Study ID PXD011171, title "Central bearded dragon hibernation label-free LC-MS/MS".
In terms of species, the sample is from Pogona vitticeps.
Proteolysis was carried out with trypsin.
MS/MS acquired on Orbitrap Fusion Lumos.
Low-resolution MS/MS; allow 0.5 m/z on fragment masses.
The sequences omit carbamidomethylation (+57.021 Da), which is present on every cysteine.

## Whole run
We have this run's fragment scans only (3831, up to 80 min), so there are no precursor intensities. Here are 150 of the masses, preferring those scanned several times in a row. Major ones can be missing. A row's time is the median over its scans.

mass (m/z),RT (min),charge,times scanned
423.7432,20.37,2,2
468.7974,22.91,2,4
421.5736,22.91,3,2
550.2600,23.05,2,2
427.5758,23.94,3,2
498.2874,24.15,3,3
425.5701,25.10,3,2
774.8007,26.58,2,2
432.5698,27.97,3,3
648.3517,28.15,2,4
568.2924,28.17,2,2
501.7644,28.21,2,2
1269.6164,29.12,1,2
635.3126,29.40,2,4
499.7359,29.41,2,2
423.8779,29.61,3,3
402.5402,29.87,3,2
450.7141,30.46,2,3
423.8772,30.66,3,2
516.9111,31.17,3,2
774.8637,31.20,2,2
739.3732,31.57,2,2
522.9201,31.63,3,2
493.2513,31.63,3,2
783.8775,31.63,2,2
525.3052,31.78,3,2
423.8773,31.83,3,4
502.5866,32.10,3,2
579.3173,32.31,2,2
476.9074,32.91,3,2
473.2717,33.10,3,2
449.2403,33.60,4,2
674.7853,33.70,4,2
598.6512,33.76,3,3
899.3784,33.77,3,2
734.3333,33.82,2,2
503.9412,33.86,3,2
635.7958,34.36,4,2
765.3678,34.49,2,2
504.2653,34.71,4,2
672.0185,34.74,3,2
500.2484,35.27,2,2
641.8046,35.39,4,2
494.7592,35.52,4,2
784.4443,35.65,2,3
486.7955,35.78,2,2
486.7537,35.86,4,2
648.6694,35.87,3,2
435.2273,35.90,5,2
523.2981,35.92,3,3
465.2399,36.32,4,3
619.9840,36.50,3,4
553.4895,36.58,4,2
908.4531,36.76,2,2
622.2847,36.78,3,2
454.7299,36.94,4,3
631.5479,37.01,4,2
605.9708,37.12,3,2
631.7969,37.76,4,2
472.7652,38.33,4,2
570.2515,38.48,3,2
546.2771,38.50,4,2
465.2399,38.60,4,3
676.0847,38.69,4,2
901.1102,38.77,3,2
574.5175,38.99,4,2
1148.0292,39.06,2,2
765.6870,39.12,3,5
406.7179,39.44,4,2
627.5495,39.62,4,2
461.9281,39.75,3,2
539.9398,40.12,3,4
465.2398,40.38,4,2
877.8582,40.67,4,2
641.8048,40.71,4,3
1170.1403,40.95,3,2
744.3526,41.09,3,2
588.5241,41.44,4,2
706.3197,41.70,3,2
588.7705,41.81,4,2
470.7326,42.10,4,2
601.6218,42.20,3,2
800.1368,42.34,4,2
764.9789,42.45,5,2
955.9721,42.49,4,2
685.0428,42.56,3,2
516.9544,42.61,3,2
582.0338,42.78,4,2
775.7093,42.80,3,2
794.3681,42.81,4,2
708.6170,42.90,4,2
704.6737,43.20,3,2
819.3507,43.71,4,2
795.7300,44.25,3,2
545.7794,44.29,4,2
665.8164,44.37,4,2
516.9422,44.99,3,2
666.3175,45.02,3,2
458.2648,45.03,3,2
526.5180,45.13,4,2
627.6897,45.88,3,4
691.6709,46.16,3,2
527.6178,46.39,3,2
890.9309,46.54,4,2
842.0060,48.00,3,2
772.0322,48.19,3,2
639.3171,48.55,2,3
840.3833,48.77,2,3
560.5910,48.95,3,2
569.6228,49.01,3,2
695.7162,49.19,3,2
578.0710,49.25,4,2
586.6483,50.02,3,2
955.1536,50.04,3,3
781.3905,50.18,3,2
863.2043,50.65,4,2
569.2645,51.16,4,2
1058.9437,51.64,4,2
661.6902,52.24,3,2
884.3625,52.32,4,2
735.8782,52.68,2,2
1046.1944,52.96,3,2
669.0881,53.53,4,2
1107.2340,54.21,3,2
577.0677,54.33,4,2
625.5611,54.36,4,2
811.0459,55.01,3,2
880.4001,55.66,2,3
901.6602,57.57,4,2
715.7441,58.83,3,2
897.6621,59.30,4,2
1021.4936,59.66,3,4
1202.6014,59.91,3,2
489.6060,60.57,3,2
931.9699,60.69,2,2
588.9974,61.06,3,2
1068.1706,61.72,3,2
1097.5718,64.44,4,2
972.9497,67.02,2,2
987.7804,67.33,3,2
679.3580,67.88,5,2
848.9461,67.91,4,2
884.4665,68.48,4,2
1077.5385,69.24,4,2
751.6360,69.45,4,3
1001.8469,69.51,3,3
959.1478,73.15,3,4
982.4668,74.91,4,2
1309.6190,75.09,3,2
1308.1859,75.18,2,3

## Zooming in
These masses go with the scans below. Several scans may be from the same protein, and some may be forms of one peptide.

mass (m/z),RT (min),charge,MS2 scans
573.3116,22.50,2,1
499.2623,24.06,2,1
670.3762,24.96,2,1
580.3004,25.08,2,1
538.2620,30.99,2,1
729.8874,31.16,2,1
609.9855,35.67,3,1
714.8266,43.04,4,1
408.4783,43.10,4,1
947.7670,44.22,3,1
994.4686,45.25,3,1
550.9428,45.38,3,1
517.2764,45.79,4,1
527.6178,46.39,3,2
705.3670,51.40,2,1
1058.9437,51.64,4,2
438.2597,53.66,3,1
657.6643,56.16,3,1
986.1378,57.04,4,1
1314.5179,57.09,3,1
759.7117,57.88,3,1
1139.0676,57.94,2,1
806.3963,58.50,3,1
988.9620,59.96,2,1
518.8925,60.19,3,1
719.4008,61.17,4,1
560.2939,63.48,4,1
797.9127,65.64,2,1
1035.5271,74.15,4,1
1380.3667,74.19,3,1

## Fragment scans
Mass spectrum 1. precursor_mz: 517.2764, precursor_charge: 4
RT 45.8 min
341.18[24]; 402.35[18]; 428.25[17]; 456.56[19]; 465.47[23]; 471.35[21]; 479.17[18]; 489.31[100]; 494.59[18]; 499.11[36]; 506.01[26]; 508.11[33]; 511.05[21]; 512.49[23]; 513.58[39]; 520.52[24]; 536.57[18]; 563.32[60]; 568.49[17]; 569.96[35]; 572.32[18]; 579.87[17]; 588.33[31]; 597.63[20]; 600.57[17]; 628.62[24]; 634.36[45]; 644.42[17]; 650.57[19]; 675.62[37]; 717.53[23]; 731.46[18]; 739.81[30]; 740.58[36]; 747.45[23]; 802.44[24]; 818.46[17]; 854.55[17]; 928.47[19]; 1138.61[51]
Explained peaks: 402.35: b9++ or y3, 489.31: y4, 520.52: b11++, 569.96: b12++, 588.33: y5, 675.62: b14++, 717.53: y6, 739.81: b15++, 928.47: y8, 1138.61: b12
Suggested sequence: AGGVASGFRHVVPNEVSVQR
Est. probability: 90%
Protein: Gelsolin (GSN, A0ABM5F7C1)

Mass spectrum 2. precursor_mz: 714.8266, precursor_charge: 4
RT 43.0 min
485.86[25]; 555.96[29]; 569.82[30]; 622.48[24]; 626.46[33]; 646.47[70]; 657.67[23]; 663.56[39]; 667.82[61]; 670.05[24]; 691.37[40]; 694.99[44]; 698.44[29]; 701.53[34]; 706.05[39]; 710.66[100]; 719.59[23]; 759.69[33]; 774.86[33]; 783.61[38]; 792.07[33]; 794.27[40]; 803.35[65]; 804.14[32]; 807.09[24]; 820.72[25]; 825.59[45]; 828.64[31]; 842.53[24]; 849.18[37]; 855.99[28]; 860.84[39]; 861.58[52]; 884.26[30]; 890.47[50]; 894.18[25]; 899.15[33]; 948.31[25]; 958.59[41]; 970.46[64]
Explained peaks: 485.86: y9++, 569.82: b10++, 622.48: y6, 626.46: b11++, 670.05: b12++, 719.59: b13++, 759.69: y14++ or y7, 803.35: y15++, 970.46: y9
Suggested sequence: STSPSHDECHLSVFSNTPNHTSLSSK
Est. probability: 90%
Protein: Muscular LMNA-interacting protein isoform X1 (MLIP, A0ABM5GFS7)

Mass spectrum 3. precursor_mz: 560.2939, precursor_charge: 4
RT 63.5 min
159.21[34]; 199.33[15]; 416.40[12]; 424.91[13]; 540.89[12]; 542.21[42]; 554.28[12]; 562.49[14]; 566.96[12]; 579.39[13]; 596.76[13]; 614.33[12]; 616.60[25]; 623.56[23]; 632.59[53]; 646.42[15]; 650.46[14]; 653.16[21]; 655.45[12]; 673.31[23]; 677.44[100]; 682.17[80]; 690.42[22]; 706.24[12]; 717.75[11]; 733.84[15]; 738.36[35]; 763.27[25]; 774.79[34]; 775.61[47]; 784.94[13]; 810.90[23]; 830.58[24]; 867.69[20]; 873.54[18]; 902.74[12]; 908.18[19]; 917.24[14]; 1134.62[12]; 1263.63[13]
Explained peaks: none
Suggested sequence: unknown

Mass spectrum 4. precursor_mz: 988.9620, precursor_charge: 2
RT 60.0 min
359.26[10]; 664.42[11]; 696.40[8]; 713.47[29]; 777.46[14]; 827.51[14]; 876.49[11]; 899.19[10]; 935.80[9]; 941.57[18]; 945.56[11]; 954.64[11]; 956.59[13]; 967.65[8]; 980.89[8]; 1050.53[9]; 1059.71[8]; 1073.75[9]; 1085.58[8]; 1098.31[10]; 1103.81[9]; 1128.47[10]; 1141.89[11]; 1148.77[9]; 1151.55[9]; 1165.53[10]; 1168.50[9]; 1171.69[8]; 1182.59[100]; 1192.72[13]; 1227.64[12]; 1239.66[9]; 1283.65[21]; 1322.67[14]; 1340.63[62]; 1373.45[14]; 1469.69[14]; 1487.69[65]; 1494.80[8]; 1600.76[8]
Explained peaks: 359.26: b4-H2O, 696.40: y6-NH3, 713.47: y6, 777.46: b8-H2O, 827.51: y7, 956.59: y8, 1085.58: y9, 1165.53: y10-NH3, 1182.59: y10, 1283.65: y11, 1322.67: y12-H2O, 1340.63: y12, 1469.69: y13-H2O, 1487.69: y13, 1600.76: y14
Suggested sequence: MASSIFGTPEENPPSWAR
Est. probability: 99%
Protein: Jupiter microtubule associated homolog 1 (JPT1, A0A6J0UMN9)

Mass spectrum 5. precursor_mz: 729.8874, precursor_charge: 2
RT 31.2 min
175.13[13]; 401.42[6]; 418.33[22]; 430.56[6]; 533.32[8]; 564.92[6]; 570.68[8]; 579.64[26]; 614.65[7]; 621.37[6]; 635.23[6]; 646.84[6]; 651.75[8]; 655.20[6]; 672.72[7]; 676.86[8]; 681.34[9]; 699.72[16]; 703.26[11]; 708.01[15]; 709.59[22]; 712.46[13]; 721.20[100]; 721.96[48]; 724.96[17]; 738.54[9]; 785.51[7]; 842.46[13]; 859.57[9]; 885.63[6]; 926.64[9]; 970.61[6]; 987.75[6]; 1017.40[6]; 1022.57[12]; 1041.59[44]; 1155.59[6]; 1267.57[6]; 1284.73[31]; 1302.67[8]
Explained peaks: 175.13: y1, 401.42: b4, 418.33: y3, 430.56: y7++, 533.32: y4, 579.64: y10++, 721.20: prec-H2O++, 785.51: y6-NH3, 842.46: y7-NH3, 859.57: y7, 926.64: b9, 970.61: y8-NH3, 987.75: y8, 1041.59: b10, 1155.59: b11, 1267.57: b12-NH3, 1284.73: b12
Suggested sequence: ATEVAKGIRDNER
Est. probability: 99%
Protein: Gelsolin (GSN, A0ABM5F7C1)

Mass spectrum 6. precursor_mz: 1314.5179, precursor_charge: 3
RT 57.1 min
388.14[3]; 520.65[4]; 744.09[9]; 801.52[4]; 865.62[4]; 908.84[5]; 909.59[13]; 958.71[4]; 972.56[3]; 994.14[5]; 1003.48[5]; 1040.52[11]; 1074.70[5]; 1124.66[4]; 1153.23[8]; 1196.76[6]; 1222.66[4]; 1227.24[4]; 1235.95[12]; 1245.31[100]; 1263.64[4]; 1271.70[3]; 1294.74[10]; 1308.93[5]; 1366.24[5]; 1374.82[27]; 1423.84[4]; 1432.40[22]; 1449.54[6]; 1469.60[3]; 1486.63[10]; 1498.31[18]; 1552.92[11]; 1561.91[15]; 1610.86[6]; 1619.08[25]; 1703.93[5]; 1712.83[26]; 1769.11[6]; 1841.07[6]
Explained peaks: 388.14: b4-H2O, 520.65: y8++, 744.09: y12++ or y19-H2O+++, 801.52: y13++, 865.62: y14++, 908.84: y15++, 958.71: y16++, 994.14: y17++, 1040.52: y8, 1124.66: y19++, 1153.23: y20++, 1196.76: y21++, 1235.95: y22-H2O++, 1245.31: y22++, 1294.74: y23++, 1374.82: y24++, 1432.40: y25++, 1469.60: y12-NH3, 1486.63: y12, 1552.92: y27-H2O++ or y27-NH3++, 1561.91: y27++, 1619.08: y28++, 1769.11: y30++, 1841.07: y32++
Suggested sequence: CTGSLWDQMDCVPSGTCAVSQDCGNDFRCEESGR
Est. probability: 99%
Protein: Complement component C8 alpha chain (C8A, A0A6J0TES6)

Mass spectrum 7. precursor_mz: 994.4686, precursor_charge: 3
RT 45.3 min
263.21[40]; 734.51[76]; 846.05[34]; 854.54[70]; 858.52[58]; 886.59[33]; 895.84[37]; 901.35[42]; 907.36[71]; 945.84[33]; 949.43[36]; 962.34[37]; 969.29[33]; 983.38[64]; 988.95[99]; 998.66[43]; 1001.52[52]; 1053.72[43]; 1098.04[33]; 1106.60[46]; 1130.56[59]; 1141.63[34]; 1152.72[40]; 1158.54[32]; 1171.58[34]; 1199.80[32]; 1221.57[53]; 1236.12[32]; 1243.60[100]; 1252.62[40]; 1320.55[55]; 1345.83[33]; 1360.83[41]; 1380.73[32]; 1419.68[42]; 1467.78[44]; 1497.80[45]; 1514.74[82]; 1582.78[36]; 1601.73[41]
Explained peaks: 263.21: y2, 734.51: b14++, 854.54: b25+++, 858.52: y8, 886.59: b9, 907.36: b27+++, 998.66: b20++, 1001.52: b10, 1053.72: b21-H2O++, 1130.56: b11, 1158.54: y11, 1243.60: b12, 1320.55: y25++, 1380.73: b13, 1467.78: b14, 1514.74: y15, 1601.73: y16
Suggested sequence: VVGSRDNGTDELHSPSATGDKPPQDSAPF
Est. probability: 90%
Protein: Tumor protein D54 isoform X9 (TPD52L2, A0A6J0V579)

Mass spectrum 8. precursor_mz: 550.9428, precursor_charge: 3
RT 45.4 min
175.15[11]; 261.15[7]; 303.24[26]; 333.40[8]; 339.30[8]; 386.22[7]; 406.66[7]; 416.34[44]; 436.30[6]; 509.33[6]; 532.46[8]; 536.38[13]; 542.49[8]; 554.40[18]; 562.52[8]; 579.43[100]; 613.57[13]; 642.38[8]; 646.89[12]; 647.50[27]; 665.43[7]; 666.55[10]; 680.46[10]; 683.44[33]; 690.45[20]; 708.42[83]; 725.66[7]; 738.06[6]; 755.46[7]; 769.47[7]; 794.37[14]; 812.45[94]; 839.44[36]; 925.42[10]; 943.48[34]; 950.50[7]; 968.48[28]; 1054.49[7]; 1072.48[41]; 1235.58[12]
Explained peaks: 175.15: y1, 303.24: y2, 333.40: b6-H2O++, 339.30: b3, 406.66: b7++, 416.34: y3, 436.30: b4-NH3, 536.38: b5-H2O, 554.40: b5, 579.43: y4, 665.43: b6-H2O, 683.44: b6, 690.45: y5-H2O, 708.42: y5, 794.37: b7-H2O, 812.45: b7, 839.44: y6, 925.42: b8-H2O, 943.48: b8, 950.50: y7-H2O, 968.48: y7, 1054.49: b9-H2O, 1072.48: b9, 1235.58: b10
Suggested sequence: KPINTEEMEYIQR
Est. probability: 99%
Protein: Centromere protein H isoform X2 (LOC110073974, A0ABM5FTS3)

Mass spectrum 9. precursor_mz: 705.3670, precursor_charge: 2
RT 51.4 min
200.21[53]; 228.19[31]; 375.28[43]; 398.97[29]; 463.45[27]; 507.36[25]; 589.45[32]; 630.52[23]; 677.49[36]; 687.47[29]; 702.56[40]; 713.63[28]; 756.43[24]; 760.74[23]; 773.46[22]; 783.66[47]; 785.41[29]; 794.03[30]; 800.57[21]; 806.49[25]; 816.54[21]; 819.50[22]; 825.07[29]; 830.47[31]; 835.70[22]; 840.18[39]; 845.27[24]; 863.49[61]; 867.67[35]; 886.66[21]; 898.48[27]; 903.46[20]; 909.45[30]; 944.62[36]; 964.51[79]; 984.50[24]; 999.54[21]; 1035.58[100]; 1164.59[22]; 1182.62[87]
Explained peaks: 200.21: a2, 228.19: b2, 375.28: b3, 507.36: y5, 677.49: y7, 773.46: b8-NH3, 806.49: y8, 863.49: y9, 903.46: b9, 964.51: y10, 1035.58: y11, 1164.59: y12-H2O, 1182.62: y12
Suggested sequence: NLFATGEGITATSK
Est. probability: 99%
Protein: Myomesin-1 isoform X1 (MYOM1, A0ABM5GB75)

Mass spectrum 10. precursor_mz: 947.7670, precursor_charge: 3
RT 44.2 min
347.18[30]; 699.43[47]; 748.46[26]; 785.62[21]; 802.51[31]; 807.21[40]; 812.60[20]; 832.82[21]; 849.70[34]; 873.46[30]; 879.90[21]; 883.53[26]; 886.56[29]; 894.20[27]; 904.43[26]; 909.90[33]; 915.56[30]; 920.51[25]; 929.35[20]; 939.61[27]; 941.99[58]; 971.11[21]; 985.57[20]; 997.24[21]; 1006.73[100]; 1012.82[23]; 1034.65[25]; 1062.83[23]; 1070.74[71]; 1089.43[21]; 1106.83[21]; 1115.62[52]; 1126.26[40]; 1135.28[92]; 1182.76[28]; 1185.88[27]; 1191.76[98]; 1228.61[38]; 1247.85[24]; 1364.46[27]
Explained peaks: 347.18: b3, 802.51: y6, 807.21: b14++, 832.82: y21+++, 873.46: y7, 904.43: y15-H2O++, 909.90: y23+++, 920.51: b16++, 941.99: prec-H2O+++, 1006.73: y17++, 1070.74: y18++, 1089.43: b19++, 1115.62: y9, 1126.26: y19-H2O++, 1135.28: y19++, 1182.76: y20-H2O++, 1191.76: y20++, 1228.61: y10
Suggested sequence: DACIIEKGEENCGHLIEAHKACMR
Est. probability: 90%
Protein: Cytochrome c oxidase copper chaperone (COX17, A0A6J0TGD8)

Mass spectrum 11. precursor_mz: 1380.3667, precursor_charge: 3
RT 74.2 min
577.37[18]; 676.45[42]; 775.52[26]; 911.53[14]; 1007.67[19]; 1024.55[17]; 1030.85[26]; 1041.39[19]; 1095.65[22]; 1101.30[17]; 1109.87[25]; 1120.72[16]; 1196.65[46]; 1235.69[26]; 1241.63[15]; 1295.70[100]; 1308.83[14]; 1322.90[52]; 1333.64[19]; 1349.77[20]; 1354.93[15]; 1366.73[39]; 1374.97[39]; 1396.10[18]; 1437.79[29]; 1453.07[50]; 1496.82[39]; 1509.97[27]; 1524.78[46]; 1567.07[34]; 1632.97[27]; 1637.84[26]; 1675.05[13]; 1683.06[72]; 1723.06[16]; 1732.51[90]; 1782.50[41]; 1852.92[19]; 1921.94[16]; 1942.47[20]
Explained peaks: 577.37: b6, 676.45: b7, 775.52: b8, 911.53: y8, 1007.67: b10, 1024.55: y9, 1041.39: y20++, 1095.65: y10, 1109.87: y21++, 1120.72: b11, 1196.65: y11, 1235.69: b12, 1295.70: y12, 1349.77: b13, 1366.73: y13, 1396.10: y26++, 1437.79: y14, 1453.07: y27++, 1496.82: b14, 1524.78: y15, 1567.07: y29++, 1637.84: y16, 1683.06: y31++, 1732.51: y32++, 1852.92: y18, 1921.94: b18, 1942.47: y36++
Suggested sequence: AALPSHVVTMLDNFPTNLHPMSQLSAAVTALNSESTFAR
Est. probability: 99%
Protein: Citrate synthase (CS, A0A6J0SWI3)

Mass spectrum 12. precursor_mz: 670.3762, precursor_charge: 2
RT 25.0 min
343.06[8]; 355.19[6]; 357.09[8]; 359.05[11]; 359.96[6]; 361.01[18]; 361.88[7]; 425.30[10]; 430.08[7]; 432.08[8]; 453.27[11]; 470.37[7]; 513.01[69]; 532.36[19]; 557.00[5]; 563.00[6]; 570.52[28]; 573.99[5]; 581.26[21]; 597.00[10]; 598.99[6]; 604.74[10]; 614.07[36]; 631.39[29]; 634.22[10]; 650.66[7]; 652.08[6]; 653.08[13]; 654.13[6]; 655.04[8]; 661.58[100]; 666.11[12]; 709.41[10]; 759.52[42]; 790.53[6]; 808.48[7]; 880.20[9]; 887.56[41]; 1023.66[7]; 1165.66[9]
Explained peaks: 355.19: b6++, 425.30: a4, 453.27: b4, 513.01: y9++, 532.36: y5, 570.52: y10++, 581.26: b5, 614.07: y11++, 631.39: y6, 661.58: prec-H2O++, 709.41: b6, 759.52: y7, 790.53: b7-H2O, 808.48: b7, 887.56: y8, 1023.66: b9, 1165.66: b11
Suggested sequence: ISDHQKVSKAAR
Est. probability: 99%
Protein: Troponin T, cardiac muscle isoform X1 (TNNT2, A0ABM5G6F0)

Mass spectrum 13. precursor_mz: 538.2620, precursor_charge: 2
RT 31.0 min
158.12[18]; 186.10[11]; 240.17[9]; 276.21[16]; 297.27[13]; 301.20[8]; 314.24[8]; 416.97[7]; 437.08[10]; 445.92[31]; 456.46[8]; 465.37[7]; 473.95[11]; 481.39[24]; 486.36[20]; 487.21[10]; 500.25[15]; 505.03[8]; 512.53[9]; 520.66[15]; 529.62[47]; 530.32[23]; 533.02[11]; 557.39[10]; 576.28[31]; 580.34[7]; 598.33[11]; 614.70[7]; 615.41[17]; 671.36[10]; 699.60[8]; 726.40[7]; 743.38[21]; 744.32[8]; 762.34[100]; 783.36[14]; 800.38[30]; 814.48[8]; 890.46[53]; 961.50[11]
Explained peaks: 158.12: a2, 186.10: b2, 276.21: y2, 297.27: b3-NH3, 314.24: b3, 445.92: y7++, 481.39: y8++, 500.25: b4, 529.62: prec-H2O++, 557.39: b5, 576.28: y5, 671.36: b6, 762.34: y6, 783.36: b7-NH3, 800.38: b7, 890.46: y7, 961.50: y8
Suggested sequence: NAKWGNEKE
Est. probability: 99%
Protein: Glutathione S-transferase (LOC140701302, A0ABM5G7G2)

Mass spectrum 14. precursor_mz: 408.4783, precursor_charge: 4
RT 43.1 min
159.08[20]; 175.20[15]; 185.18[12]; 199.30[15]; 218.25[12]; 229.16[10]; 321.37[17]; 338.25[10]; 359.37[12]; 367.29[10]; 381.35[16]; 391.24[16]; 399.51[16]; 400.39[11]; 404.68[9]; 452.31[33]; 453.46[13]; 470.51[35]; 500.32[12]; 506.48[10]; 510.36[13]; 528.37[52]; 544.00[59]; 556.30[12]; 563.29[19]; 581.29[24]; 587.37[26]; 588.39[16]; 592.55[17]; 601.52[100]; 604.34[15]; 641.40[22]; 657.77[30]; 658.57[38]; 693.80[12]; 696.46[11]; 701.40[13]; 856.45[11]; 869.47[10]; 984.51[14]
Explained peaks: 159.08: b2, 218.25: y2, 381.35: b8-H2O++, 470.51: y9++, 544.00: y10++, 556.30: b11-H2O++, 581.29: y6-H2O, 601.52: y11++, 657.77: y12++, 693.80: y13++, 696.46: y7
Suggested sequence: SASALDFSRPPGVKAK
Est. probability: 98%
Protein: Unconventional myosin-XVIIIa isoform X1 (MYO18A, A0ABM5ENN7)

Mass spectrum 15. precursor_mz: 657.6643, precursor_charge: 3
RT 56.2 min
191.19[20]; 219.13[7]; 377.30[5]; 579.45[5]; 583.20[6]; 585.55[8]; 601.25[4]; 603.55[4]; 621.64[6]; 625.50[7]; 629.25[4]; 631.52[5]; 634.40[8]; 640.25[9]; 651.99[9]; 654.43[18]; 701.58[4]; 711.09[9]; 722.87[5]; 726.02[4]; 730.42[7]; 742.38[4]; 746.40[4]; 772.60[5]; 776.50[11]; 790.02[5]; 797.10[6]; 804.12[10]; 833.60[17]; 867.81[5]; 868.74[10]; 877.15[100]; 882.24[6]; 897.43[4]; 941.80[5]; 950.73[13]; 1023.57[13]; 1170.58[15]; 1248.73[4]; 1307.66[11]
Explained peaks: 191.19: a2, 219.13: b2, 377.30: y3, 634.40: y16+++, 651.99: prec-H2O+++, 654.43: y11++, 711.09: y12++, 746.40: y6, 776.50: y13++, 833.60: y14++, 868.74: y15-NH3++, 877.15: y15++, 950.73: y16++, 1023.57: y9, 1170.58: y10, 1307.66: y11
Suggested sequence: AFSNMLHFGGYLQKTEK
Est. probability: 99%
Protein: Troponin T, cardiac muscle isoform X1 (TNNT2, A0ABM5G6F0)

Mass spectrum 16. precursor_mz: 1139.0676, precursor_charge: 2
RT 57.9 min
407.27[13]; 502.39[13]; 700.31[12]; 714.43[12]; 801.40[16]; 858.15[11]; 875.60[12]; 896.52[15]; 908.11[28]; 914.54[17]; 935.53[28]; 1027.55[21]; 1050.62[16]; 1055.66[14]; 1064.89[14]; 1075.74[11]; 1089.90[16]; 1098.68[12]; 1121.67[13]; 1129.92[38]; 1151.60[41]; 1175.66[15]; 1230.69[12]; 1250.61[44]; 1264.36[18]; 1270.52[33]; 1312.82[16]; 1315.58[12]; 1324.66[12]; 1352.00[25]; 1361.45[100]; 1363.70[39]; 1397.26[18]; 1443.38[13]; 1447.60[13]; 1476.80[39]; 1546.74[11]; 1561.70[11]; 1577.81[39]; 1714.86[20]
Explained peaks: 502.39: y4, 700.31: b6, 801.40: b7, 858.15: y15++, 896.52: b8-H2O, 914.54: b8, 935.53: y8, 1027.55: b9, 1050.62: y9, 1098.68: a10, 1129.92: prec-H2O++, 1151.60: y10, 1250.61: y11, 1324.66: b12-H2O, 1363.70: y12, 1476.80: y13, 1577.81: y14, 1714.86: y15
Suggested sequence: SAQFEHTLLVTDTGCDILTR
Est. probability: 99%
Protein: Methionine aminopeptidase (METAP1, A0A6J0UKE7)

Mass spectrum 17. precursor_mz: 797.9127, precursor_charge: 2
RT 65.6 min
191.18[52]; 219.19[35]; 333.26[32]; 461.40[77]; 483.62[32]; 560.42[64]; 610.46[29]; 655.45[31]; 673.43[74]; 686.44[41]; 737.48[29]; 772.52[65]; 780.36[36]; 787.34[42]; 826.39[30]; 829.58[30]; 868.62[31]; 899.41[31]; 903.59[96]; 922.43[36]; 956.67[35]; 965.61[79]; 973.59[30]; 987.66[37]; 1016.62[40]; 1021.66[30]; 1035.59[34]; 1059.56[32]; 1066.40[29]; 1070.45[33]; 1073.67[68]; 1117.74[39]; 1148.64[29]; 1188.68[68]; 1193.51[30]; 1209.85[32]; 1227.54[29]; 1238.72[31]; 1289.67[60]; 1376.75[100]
Explained peaks: 191.18: a2, 219.19: b2, 333.26: y3, 461.40: y5, 560.42: y6, 673.43: y7, 772.52: y8, 903.59: y9, 922.43: b9, 1016.62: y10, 1035.59: b10, 1073.67: y11, 1188.68: y12, 1289.67: y13, 1376.75: y14
Suggested sequence: SMSTDGLMVLVGAKSV
Est. probability: 99%
Protein: Citrate synthase (CS, A0A6J0SWI3)

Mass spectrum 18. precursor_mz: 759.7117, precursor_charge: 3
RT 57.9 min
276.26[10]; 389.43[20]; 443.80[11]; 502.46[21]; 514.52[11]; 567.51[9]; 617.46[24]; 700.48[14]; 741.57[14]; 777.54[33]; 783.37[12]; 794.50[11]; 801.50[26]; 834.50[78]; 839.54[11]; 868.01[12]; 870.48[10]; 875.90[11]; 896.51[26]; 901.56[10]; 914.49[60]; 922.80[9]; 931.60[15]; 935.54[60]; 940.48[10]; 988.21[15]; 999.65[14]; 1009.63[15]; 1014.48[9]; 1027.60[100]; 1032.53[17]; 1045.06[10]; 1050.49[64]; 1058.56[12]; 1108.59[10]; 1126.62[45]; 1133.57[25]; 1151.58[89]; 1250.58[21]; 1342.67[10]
The same neutral mass as scan 16, at another charge and at about the same time. The peaks in common include that scan's b7, b8, b9, y4, y8, y9, y10 and y11.
Explained peaks: 276.26: y2, 389.43: y3 or y6++, 502.46: y4, 514.52: b9++, 567.51: y10-H2O++, 617.46: y5, 700.48: b6, 777.54: y6, 783.37: b7-H2O, 801.50: b7, 834.50: y7, 896.51: b8-H2O, 914.49: b8, 922.80: y16++, 935.54: y8, 999.65: a9, 1009.63: b9-H2O, 1027.60: b9, 1032.53: y9-H2O, 1050.49: y9, 1126.62: b10, 1133.57: y10-H2O, 1151.58: y10, 1250.58: y11, 1342.67: b12
Suggested sequence: SAQFEHTLLVTDTGCDILTR
Est. probability: 99%
Protein: Methionine aminopeptidase (METAP1, A0A6J0UKE7)

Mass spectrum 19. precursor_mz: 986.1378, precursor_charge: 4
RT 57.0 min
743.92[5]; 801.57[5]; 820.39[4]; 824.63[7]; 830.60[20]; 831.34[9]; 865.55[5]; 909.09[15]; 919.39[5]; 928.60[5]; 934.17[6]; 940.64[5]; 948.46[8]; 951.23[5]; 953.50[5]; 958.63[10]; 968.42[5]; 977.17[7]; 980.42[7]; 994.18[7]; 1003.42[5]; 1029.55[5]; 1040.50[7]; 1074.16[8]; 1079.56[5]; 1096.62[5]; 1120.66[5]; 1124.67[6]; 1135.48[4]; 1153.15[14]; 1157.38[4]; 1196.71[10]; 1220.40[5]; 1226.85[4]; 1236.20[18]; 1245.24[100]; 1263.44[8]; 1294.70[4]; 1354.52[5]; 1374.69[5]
Same neutral mass as scan 6, at another charge and at about the same time. Recurring here: that scan's y16++, y17++, y19++, y20++, y21++, y22++, y23++ and y24++.
Explained peaks: 820.39: b7, 830.60: y22+++, 909.09: y15++, 948.46: b8, 958.63: y16++, 994.18: y17++, 1040.50: y8, 1074.16: y18++, 1079.56: b9, 1124.67: y19++, 1153.15: y20++, 1196.71: y21++, 1236.20: y22-H2O++, 1245.24: y22++, 1294.70: y23++, 1354.52: b11, 1374.69: y24++
Suggested sequence: CTGSLWDQMDCVPSGTCAVSQDCGNDFRCEESGR
Est. probability: 99%
Protein: Complement component C8 alpha chain (C8A, A0A6J0TES6)

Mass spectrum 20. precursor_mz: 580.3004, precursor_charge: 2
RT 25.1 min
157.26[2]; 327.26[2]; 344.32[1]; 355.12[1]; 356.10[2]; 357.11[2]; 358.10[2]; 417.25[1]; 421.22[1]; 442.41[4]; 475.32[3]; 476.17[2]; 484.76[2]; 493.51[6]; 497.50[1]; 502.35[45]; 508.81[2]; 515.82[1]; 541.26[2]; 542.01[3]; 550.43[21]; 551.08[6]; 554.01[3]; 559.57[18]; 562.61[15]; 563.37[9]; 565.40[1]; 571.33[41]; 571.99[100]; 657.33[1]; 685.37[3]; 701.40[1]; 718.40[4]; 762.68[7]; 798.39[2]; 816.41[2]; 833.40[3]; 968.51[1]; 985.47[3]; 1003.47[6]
Explained peaks: 442.41: b4, 475.32: y4, 493.51: b9++, 571.33: prec-H2O++, 685.37: b6, 718.40: y6, 833.40: y7, 985.47: b9
Suggested sequence: GIRDNERSGR
Est. probability: 99%
Protein: Gelsolin (GSN, A0ABM5F7C1)

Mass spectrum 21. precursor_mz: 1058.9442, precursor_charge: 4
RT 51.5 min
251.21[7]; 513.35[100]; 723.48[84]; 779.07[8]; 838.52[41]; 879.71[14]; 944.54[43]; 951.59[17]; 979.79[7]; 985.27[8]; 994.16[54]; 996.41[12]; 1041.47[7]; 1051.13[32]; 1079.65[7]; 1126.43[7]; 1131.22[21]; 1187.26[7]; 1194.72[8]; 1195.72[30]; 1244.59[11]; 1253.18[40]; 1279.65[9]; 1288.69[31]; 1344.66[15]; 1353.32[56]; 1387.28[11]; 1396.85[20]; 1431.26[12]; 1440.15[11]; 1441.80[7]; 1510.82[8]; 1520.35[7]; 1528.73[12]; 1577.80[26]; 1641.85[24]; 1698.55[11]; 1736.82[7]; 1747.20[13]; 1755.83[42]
Explained peaks: 251.21: b2, 513.35: y5, 723.48: y7, 779.07: b13++, 838.52: y8, 879.71: b15++, 944.54: b16++, 951.59: y9, 994.16: b17++, 996.41: b9, 1051.13: b18++, 1079.65: y10, 1131.22: b19++, 1194.72: y11, 1195.72: b20++, 1253.18: b21++, 1279.65: b22-H2O++, 1288.69: b22++, 1353.32: b23++, 1396.85: b24++, 1431.26: b25-H2O++, 1440.15: b25++, 1441.80: y13, 1510.82: y14-H2O, 1520.35: b26++, 1528.73: y14, 1577.80: b27++, 1641.85: b28++, 1698.55: b29++, 1755.83: b30++
Suggested sequence: HLVCNGEADCRDESDEVNCEDAESSCDQLDPIPGIAR
Est. probability: 99%
Protein: Complement component C8 alpha chain (C8A, A0A6J0TES6)

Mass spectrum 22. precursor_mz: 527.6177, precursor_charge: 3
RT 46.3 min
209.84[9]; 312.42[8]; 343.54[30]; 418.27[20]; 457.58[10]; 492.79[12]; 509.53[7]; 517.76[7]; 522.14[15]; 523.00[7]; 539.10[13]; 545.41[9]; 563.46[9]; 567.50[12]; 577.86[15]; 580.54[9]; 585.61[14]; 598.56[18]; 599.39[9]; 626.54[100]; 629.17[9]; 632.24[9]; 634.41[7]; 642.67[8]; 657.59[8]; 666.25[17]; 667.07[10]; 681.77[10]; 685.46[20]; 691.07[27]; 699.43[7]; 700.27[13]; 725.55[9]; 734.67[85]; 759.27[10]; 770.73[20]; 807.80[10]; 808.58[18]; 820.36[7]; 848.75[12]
Explained peaks: 457.58: y8++, 492.79: y9++, 577.86: y11++, 626.54: y12++, 685.46: y6, 691.07: y13++, 734.67: y14++
Suggested sequence: ISEPVAALDPADRAR
Est. probability: 99%
Protein: Myomesin-1 isoform X1 (MYOM1, A0ABM5GB75)

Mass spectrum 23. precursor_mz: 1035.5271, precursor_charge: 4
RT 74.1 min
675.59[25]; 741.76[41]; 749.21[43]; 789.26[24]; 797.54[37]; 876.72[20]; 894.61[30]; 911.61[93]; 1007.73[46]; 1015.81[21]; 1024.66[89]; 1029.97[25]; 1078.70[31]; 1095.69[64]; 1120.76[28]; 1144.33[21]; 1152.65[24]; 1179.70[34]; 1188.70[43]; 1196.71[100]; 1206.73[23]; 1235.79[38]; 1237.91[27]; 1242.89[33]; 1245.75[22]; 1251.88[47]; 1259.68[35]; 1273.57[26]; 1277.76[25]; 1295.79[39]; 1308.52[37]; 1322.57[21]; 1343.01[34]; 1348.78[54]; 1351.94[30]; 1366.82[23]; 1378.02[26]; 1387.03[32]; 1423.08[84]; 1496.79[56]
The same neutral mass as scan 11, in a different charge state and at about the same time. The peaks in common include that scan's b12, b14, y8, y9, y10, y11, y12 and y13.
Explained peaks: 675.59: b13++, 749.21: b14++, 797.54: y7, 876.72: b9, 911.61: y8, 1007.73: b10, 1015.81: b29+++, 1024.66: y9, 1029.97: b19++, 1078.70: b20++, 1095.69: y10, 1120.76: b11, 1144.33: b21++ or b33+++, 1188.70: y33+++, 1196.71: y11, 1235.79: b12, 1242.89: b23-H2O++, 1251.88: b23++, 1273.57: y24++, 1277.76: y12-H2O, 1295.79: y12, 1308.52: b24++, 1322.57: y25++ or b38+++, 1351.94: b25++, 1366.82: y13, 1423.08: b27++, 1496.79: b14
Suggested sequence: AALPSHVVTMLDNFPTNLHPMSQLSAAVTALNSESTFAR
Est. probability: 99%
Protein: Citrate synthase (CS, A0A6J0SWI3)

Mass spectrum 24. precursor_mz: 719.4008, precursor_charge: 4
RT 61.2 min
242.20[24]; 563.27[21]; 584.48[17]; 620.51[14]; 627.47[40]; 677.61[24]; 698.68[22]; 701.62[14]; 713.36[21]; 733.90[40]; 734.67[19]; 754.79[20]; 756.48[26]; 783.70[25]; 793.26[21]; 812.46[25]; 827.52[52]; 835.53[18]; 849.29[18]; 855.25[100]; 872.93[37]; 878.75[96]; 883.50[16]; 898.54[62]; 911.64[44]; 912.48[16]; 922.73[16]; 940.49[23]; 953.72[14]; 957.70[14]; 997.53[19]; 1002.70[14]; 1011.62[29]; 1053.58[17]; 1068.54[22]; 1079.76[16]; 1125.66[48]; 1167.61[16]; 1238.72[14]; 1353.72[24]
Explained peaks: 242.20: b3, 563.27: y10++ or b12++, 584.48: y16+++, 627.47: y5, 677.61: y12++ or y19-H2O+++, 733.90: y13++, 754.79: y21+++, 756.48: y6, 783.70: y14++, 827.52: y7, 855.25: y24+++, 878.75: y25+++, 898.54: y8, 911.64: y17++, 940.49: b10, 1011.62: y9, 1053.58: b11, 1125.66: y10, 1238.72: y11, 1353.72: y12
Suggested sequence: AAVAGEDGRLIAGQVLDINLAAEPKLNR
Est. probability: 99%
Protein: Heterogeneous nuclear ribonucleoproteins C1/C2 isoform X1 (HNRNPC, A0A6J0UZ03)

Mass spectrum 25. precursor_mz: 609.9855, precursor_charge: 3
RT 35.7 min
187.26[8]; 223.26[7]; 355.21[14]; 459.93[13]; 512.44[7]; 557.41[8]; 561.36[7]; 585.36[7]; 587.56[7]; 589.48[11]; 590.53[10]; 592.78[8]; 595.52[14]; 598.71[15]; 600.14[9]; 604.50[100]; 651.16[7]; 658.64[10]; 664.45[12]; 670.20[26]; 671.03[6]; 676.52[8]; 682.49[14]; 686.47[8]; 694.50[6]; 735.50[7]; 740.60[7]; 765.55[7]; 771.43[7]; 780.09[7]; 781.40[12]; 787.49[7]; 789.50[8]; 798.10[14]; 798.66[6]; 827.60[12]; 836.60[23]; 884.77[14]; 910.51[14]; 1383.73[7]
Explained peaks: 223.26: y3++, 459.93: y7++, 512.44: b4, 557.41: y4-NH3, 658.64: y11++, 664.45: b6-H2O, 682.49: b6, 740.60: b13-H2O++, 780.09: y13++, 781.40: b7, 787.49: y6-NH3, 827.60: b14++ or y14-H2O++, 836.60: y14++, 910.51: b8, 1383.73: b12
Suggested sequence: RLNQIGVENTEENRR
Est. probability: 99%
Protein: Fructose-bisphosphate aldolase (ALDOC, A0ABM5ENT0)

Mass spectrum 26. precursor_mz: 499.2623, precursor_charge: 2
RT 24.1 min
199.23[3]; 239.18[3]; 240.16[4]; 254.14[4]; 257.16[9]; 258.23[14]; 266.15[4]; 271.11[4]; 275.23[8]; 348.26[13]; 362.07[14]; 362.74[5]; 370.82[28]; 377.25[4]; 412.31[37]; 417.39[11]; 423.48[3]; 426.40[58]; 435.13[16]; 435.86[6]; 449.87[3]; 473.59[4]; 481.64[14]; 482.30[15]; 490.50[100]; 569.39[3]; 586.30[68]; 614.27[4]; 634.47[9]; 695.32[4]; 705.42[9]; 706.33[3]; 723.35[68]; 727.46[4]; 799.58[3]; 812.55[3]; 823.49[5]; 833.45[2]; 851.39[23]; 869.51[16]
Explained peaks: 254.14: b2-NH3, 257.16: y2-H2O, 258.23: y2-NH3, 271.11: b2, 275.23: y2, 412.31: y3, 426.40: b7++, 490.50: prec-H2O++, 569.39: b5-NH3, 586.30: b5, 614.27: y5, 695.32: a6, 705.42: b6-H2O, 723.35: b6, 727.46: y6, 823.49: a7, 833.45: b7-H2O, 851.39: b7
Suggested sequence: NRISDHQK
Est. probability: 98%
Protein: Troponin T, cardiac muscle isoform X1 (TNNT2, A0ABM5G6F0)

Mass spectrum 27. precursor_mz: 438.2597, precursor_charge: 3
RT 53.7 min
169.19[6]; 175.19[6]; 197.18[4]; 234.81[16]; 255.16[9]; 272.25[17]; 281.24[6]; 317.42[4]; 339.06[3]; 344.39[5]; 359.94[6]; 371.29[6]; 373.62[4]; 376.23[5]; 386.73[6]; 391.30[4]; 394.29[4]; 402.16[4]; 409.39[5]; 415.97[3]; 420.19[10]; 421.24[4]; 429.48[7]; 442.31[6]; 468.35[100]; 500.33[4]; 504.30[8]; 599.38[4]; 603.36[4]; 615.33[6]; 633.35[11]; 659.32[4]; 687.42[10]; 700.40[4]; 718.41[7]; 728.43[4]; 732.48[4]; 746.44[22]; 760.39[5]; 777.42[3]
Explained peaks: 175.19: y1, 234.81: y4++, 255.16: y2-NH3, 272.25: y2, 468.35: y4, 500.33: b4-H2O, 615.33: b5-H2O, 633.35: b5, 728.43: b6-H2O, 746.44: b6
Suggested sequence: IEKFDLVPVPR
Est. probability: 99%
Protein: Gelsolin (GSN, A0ABM5F7C1)

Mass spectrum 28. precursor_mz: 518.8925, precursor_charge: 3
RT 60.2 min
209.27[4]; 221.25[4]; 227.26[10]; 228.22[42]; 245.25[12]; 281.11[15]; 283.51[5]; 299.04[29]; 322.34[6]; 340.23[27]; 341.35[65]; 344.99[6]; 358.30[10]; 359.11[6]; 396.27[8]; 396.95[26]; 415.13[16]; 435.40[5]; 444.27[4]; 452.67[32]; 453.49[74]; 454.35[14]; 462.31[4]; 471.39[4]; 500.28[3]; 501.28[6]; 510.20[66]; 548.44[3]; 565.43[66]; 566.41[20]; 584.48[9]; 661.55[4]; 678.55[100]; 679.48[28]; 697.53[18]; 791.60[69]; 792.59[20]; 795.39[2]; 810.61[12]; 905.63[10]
Explained peaks: none
Suggested sequence: none found

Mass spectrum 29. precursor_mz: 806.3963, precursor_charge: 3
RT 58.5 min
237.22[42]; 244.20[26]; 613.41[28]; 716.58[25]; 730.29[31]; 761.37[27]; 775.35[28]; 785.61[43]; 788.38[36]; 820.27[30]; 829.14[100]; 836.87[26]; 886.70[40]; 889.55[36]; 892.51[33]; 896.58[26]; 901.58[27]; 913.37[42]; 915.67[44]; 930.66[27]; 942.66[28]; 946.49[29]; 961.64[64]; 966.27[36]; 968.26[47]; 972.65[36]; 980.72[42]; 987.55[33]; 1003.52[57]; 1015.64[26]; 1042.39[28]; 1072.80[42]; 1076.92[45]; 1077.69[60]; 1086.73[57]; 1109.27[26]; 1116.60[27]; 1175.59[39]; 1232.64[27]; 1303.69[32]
Explained peaks: 237.22: a2, 613.41: y5, 716.58: y12++, 761.37: b6, 785.61: y7, 820.27: y14-H2O++ or y14-NH3++, 829.14: y14++, 886.70: y15++, 896.58: y8-H2O, 968.26: y16++, 1003.52: y17++, 1015.64: y9, 1076.92: y18++, 1175.59: y10, 1303.69: y11
Suggested sequence: TYFAYDPQKQCTEGDIVLLR
Est. probability: 99%
Protein: Small ribosomal subunit protein uS17m (MRPS17, A0A6J0UJW1)

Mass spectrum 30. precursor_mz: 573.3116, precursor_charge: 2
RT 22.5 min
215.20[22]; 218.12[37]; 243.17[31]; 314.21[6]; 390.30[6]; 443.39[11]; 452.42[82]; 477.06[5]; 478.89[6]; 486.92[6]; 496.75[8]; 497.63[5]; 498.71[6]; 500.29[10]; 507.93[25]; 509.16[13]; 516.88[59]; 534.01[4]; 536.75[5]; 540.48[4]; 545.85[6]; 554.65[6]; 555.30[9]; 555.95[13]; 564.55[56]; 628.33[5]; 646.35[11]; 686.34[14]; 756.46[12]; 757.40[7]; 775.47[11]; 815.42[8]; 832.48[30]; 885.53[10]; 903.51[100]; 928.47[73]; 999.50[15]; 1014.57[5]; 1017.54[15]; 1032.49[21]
Explained peaks: 215.20: a2, 218.12: y2, 243.17: b2, 314.21: b3, 390.30: y4, 443.39: y9-H2O++, 452.42: y9++, 500.29: b5, 507.93: y10-H2O++, 516.88: y10++, 564.55: prec-H2O++, 628.33: b6, 646.35: y6, 756.46: b7, 775.47: y7, 815.42: y8-NH3, 832.48: y8, 885.53: y9-H2O, 903.51: y9, 928.47: b9, 999.50: b10, 1014.57: y10-H2O, 1032.49: y10
Suggested sequence: IEAGEKKGDAK
Est. probability: 99%
Protein: NADH dehydrogenase [ubiquinone] iron-sulfur protein 3, mitochondrial (NDUFS3, A0A6J0UAU7)

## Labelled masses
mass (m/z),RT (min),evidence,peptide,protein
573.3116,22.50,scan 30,IEAGEKKGDAK,NDUFS3
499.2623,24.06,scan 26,NRISDHQK,TNNT2
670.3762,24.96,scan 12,ISDHQKVSKAAR,TNNT2
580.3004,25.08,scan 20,GIRDNERSGR,GSN
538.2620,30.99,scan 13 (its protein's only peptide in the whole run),NAKWGNEKE,Glutathione S-transferase (A0ABM5G7G2) (rests on one peptide)
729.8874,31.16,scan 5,ATEVAKGIRDNER,GSN
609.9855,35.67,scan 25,RLNQIGVENTEENRR,ALDOC
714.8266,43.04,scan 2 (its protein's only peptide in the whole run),STSPSHDECHLSVFSNTPNHTSLSSK,MLIP (rests on one peptide)
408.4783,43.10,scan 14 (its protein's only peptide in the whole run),SASALDFSRPPGVKAK,MYO18A (rests on one peptide)
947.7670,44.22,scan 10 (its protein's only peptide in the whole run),DACIIEKGEENCGHLIEAHKACMR,COX17 (rests on one peptide)
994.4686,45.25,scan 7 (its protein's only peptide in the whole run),VVGSRDNGTDELHSPSATGDKPPQDSAPF,TPD52L2 (rests on one peptide)
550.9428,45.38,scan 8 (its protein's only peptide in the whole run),KPINTEEMEYIQR,Centromere protein H isoform X2 (A0ABM5FTS3) (rests on one peptide)
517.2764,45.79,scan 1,AGGVASGFRHVVPNEVSVQR,GSN
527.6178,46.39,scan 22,ISEPVAALDPADRAR,MYOM1
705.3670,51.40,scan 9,NLFATGEGITATSK,MYOM1
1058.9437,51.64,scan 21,HLVCNGEADCRDESDEVNCEDAESSCDQLDPIPGIAR,C8A
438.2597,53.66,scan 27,IEKFDLVPVPR,GSN
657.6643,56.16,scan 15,AFSNMLHFGGYLQKTEK,TNNT2
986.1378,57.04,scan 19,CTGSLWDQMDCVPSGTCAVSQDCGNDFRCEESGR,C8A
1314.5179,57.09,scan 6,CTGSLWDQMDCVPSGTCAVSQDCGNDFRCEESGR,C8A
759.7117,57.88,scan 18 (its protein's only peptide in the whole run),SAQFEHTLLVTDTGCDILTR,METAP1 (rests on one peptide)
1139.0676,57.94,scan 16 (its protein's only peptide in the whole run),SAQFEHTLLVTDTGCDILTR,METAP1 (rests on one peptide)
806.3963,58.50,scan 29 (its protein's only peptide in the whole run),TYFAYDPQKQCTEGDIVLLR,MRPS17 (rests on one peptide)
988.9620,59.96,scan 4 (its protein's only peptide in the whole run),MASSIFGTPEENPPSWAR,JPT1 (rests on one peptide)
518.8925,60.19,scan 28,no label,-
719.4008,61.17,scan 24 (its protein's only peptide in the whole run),AAVAGEDGRLIAGQVLDINLAAEPKLNR,HNRNPC (rests on one peptide)
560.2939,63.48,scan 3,no label,-
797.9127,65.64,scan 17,SMSTDGLMVLVGAKSV,Citrate synthase (A0A6J0SWI3)
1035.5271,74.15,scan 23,AALPSHVVTMLDNFPTNLHPMSQLSAAVTALNSESTFAR,Citrate synthase (A0A6J0SWI3)
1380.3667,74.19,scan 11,AALPSHVVTMLDNFPTNLHPMSQLSAAVTALNSESTFAR,Citrate synthase (A0A6J0SWI3)

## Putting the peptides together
- Scans 1, 5, 20 and 27: 4 peptides of Gelsolin (GSN, A0ABM5F7C1). These scans cover residues 44-54, 140-159 and 211-226 of its 753 residues.
- Scans 6, 19 and 21: 2 peptides of Complement component C8 alpha chain (C8A, A0A6J0TES6). These scans cover residues 89-122 and 127-163 of its 598 residues.
- Scans 9 and 22: 2 peptides of Myomesin-1 isoform X1 (MYOM1, A0ABM5GB75). These scans cover residues 188-201 and 574-588 of its 1745 residues.
- Scans 11, 17 and 23: 2 peptides of Citrate synthase (CS, A0A6J0SWI3). These scans cover residues 151-189 and 457-472 of its 472 residues.
- Scans 12, 15 and 26: 3 peptides of Troponin T, cardiac muscle isoform X1 (TNNT2, A0ABM5G6F0). These scans cover residues 204-220 and 290-303 of its 313 residues.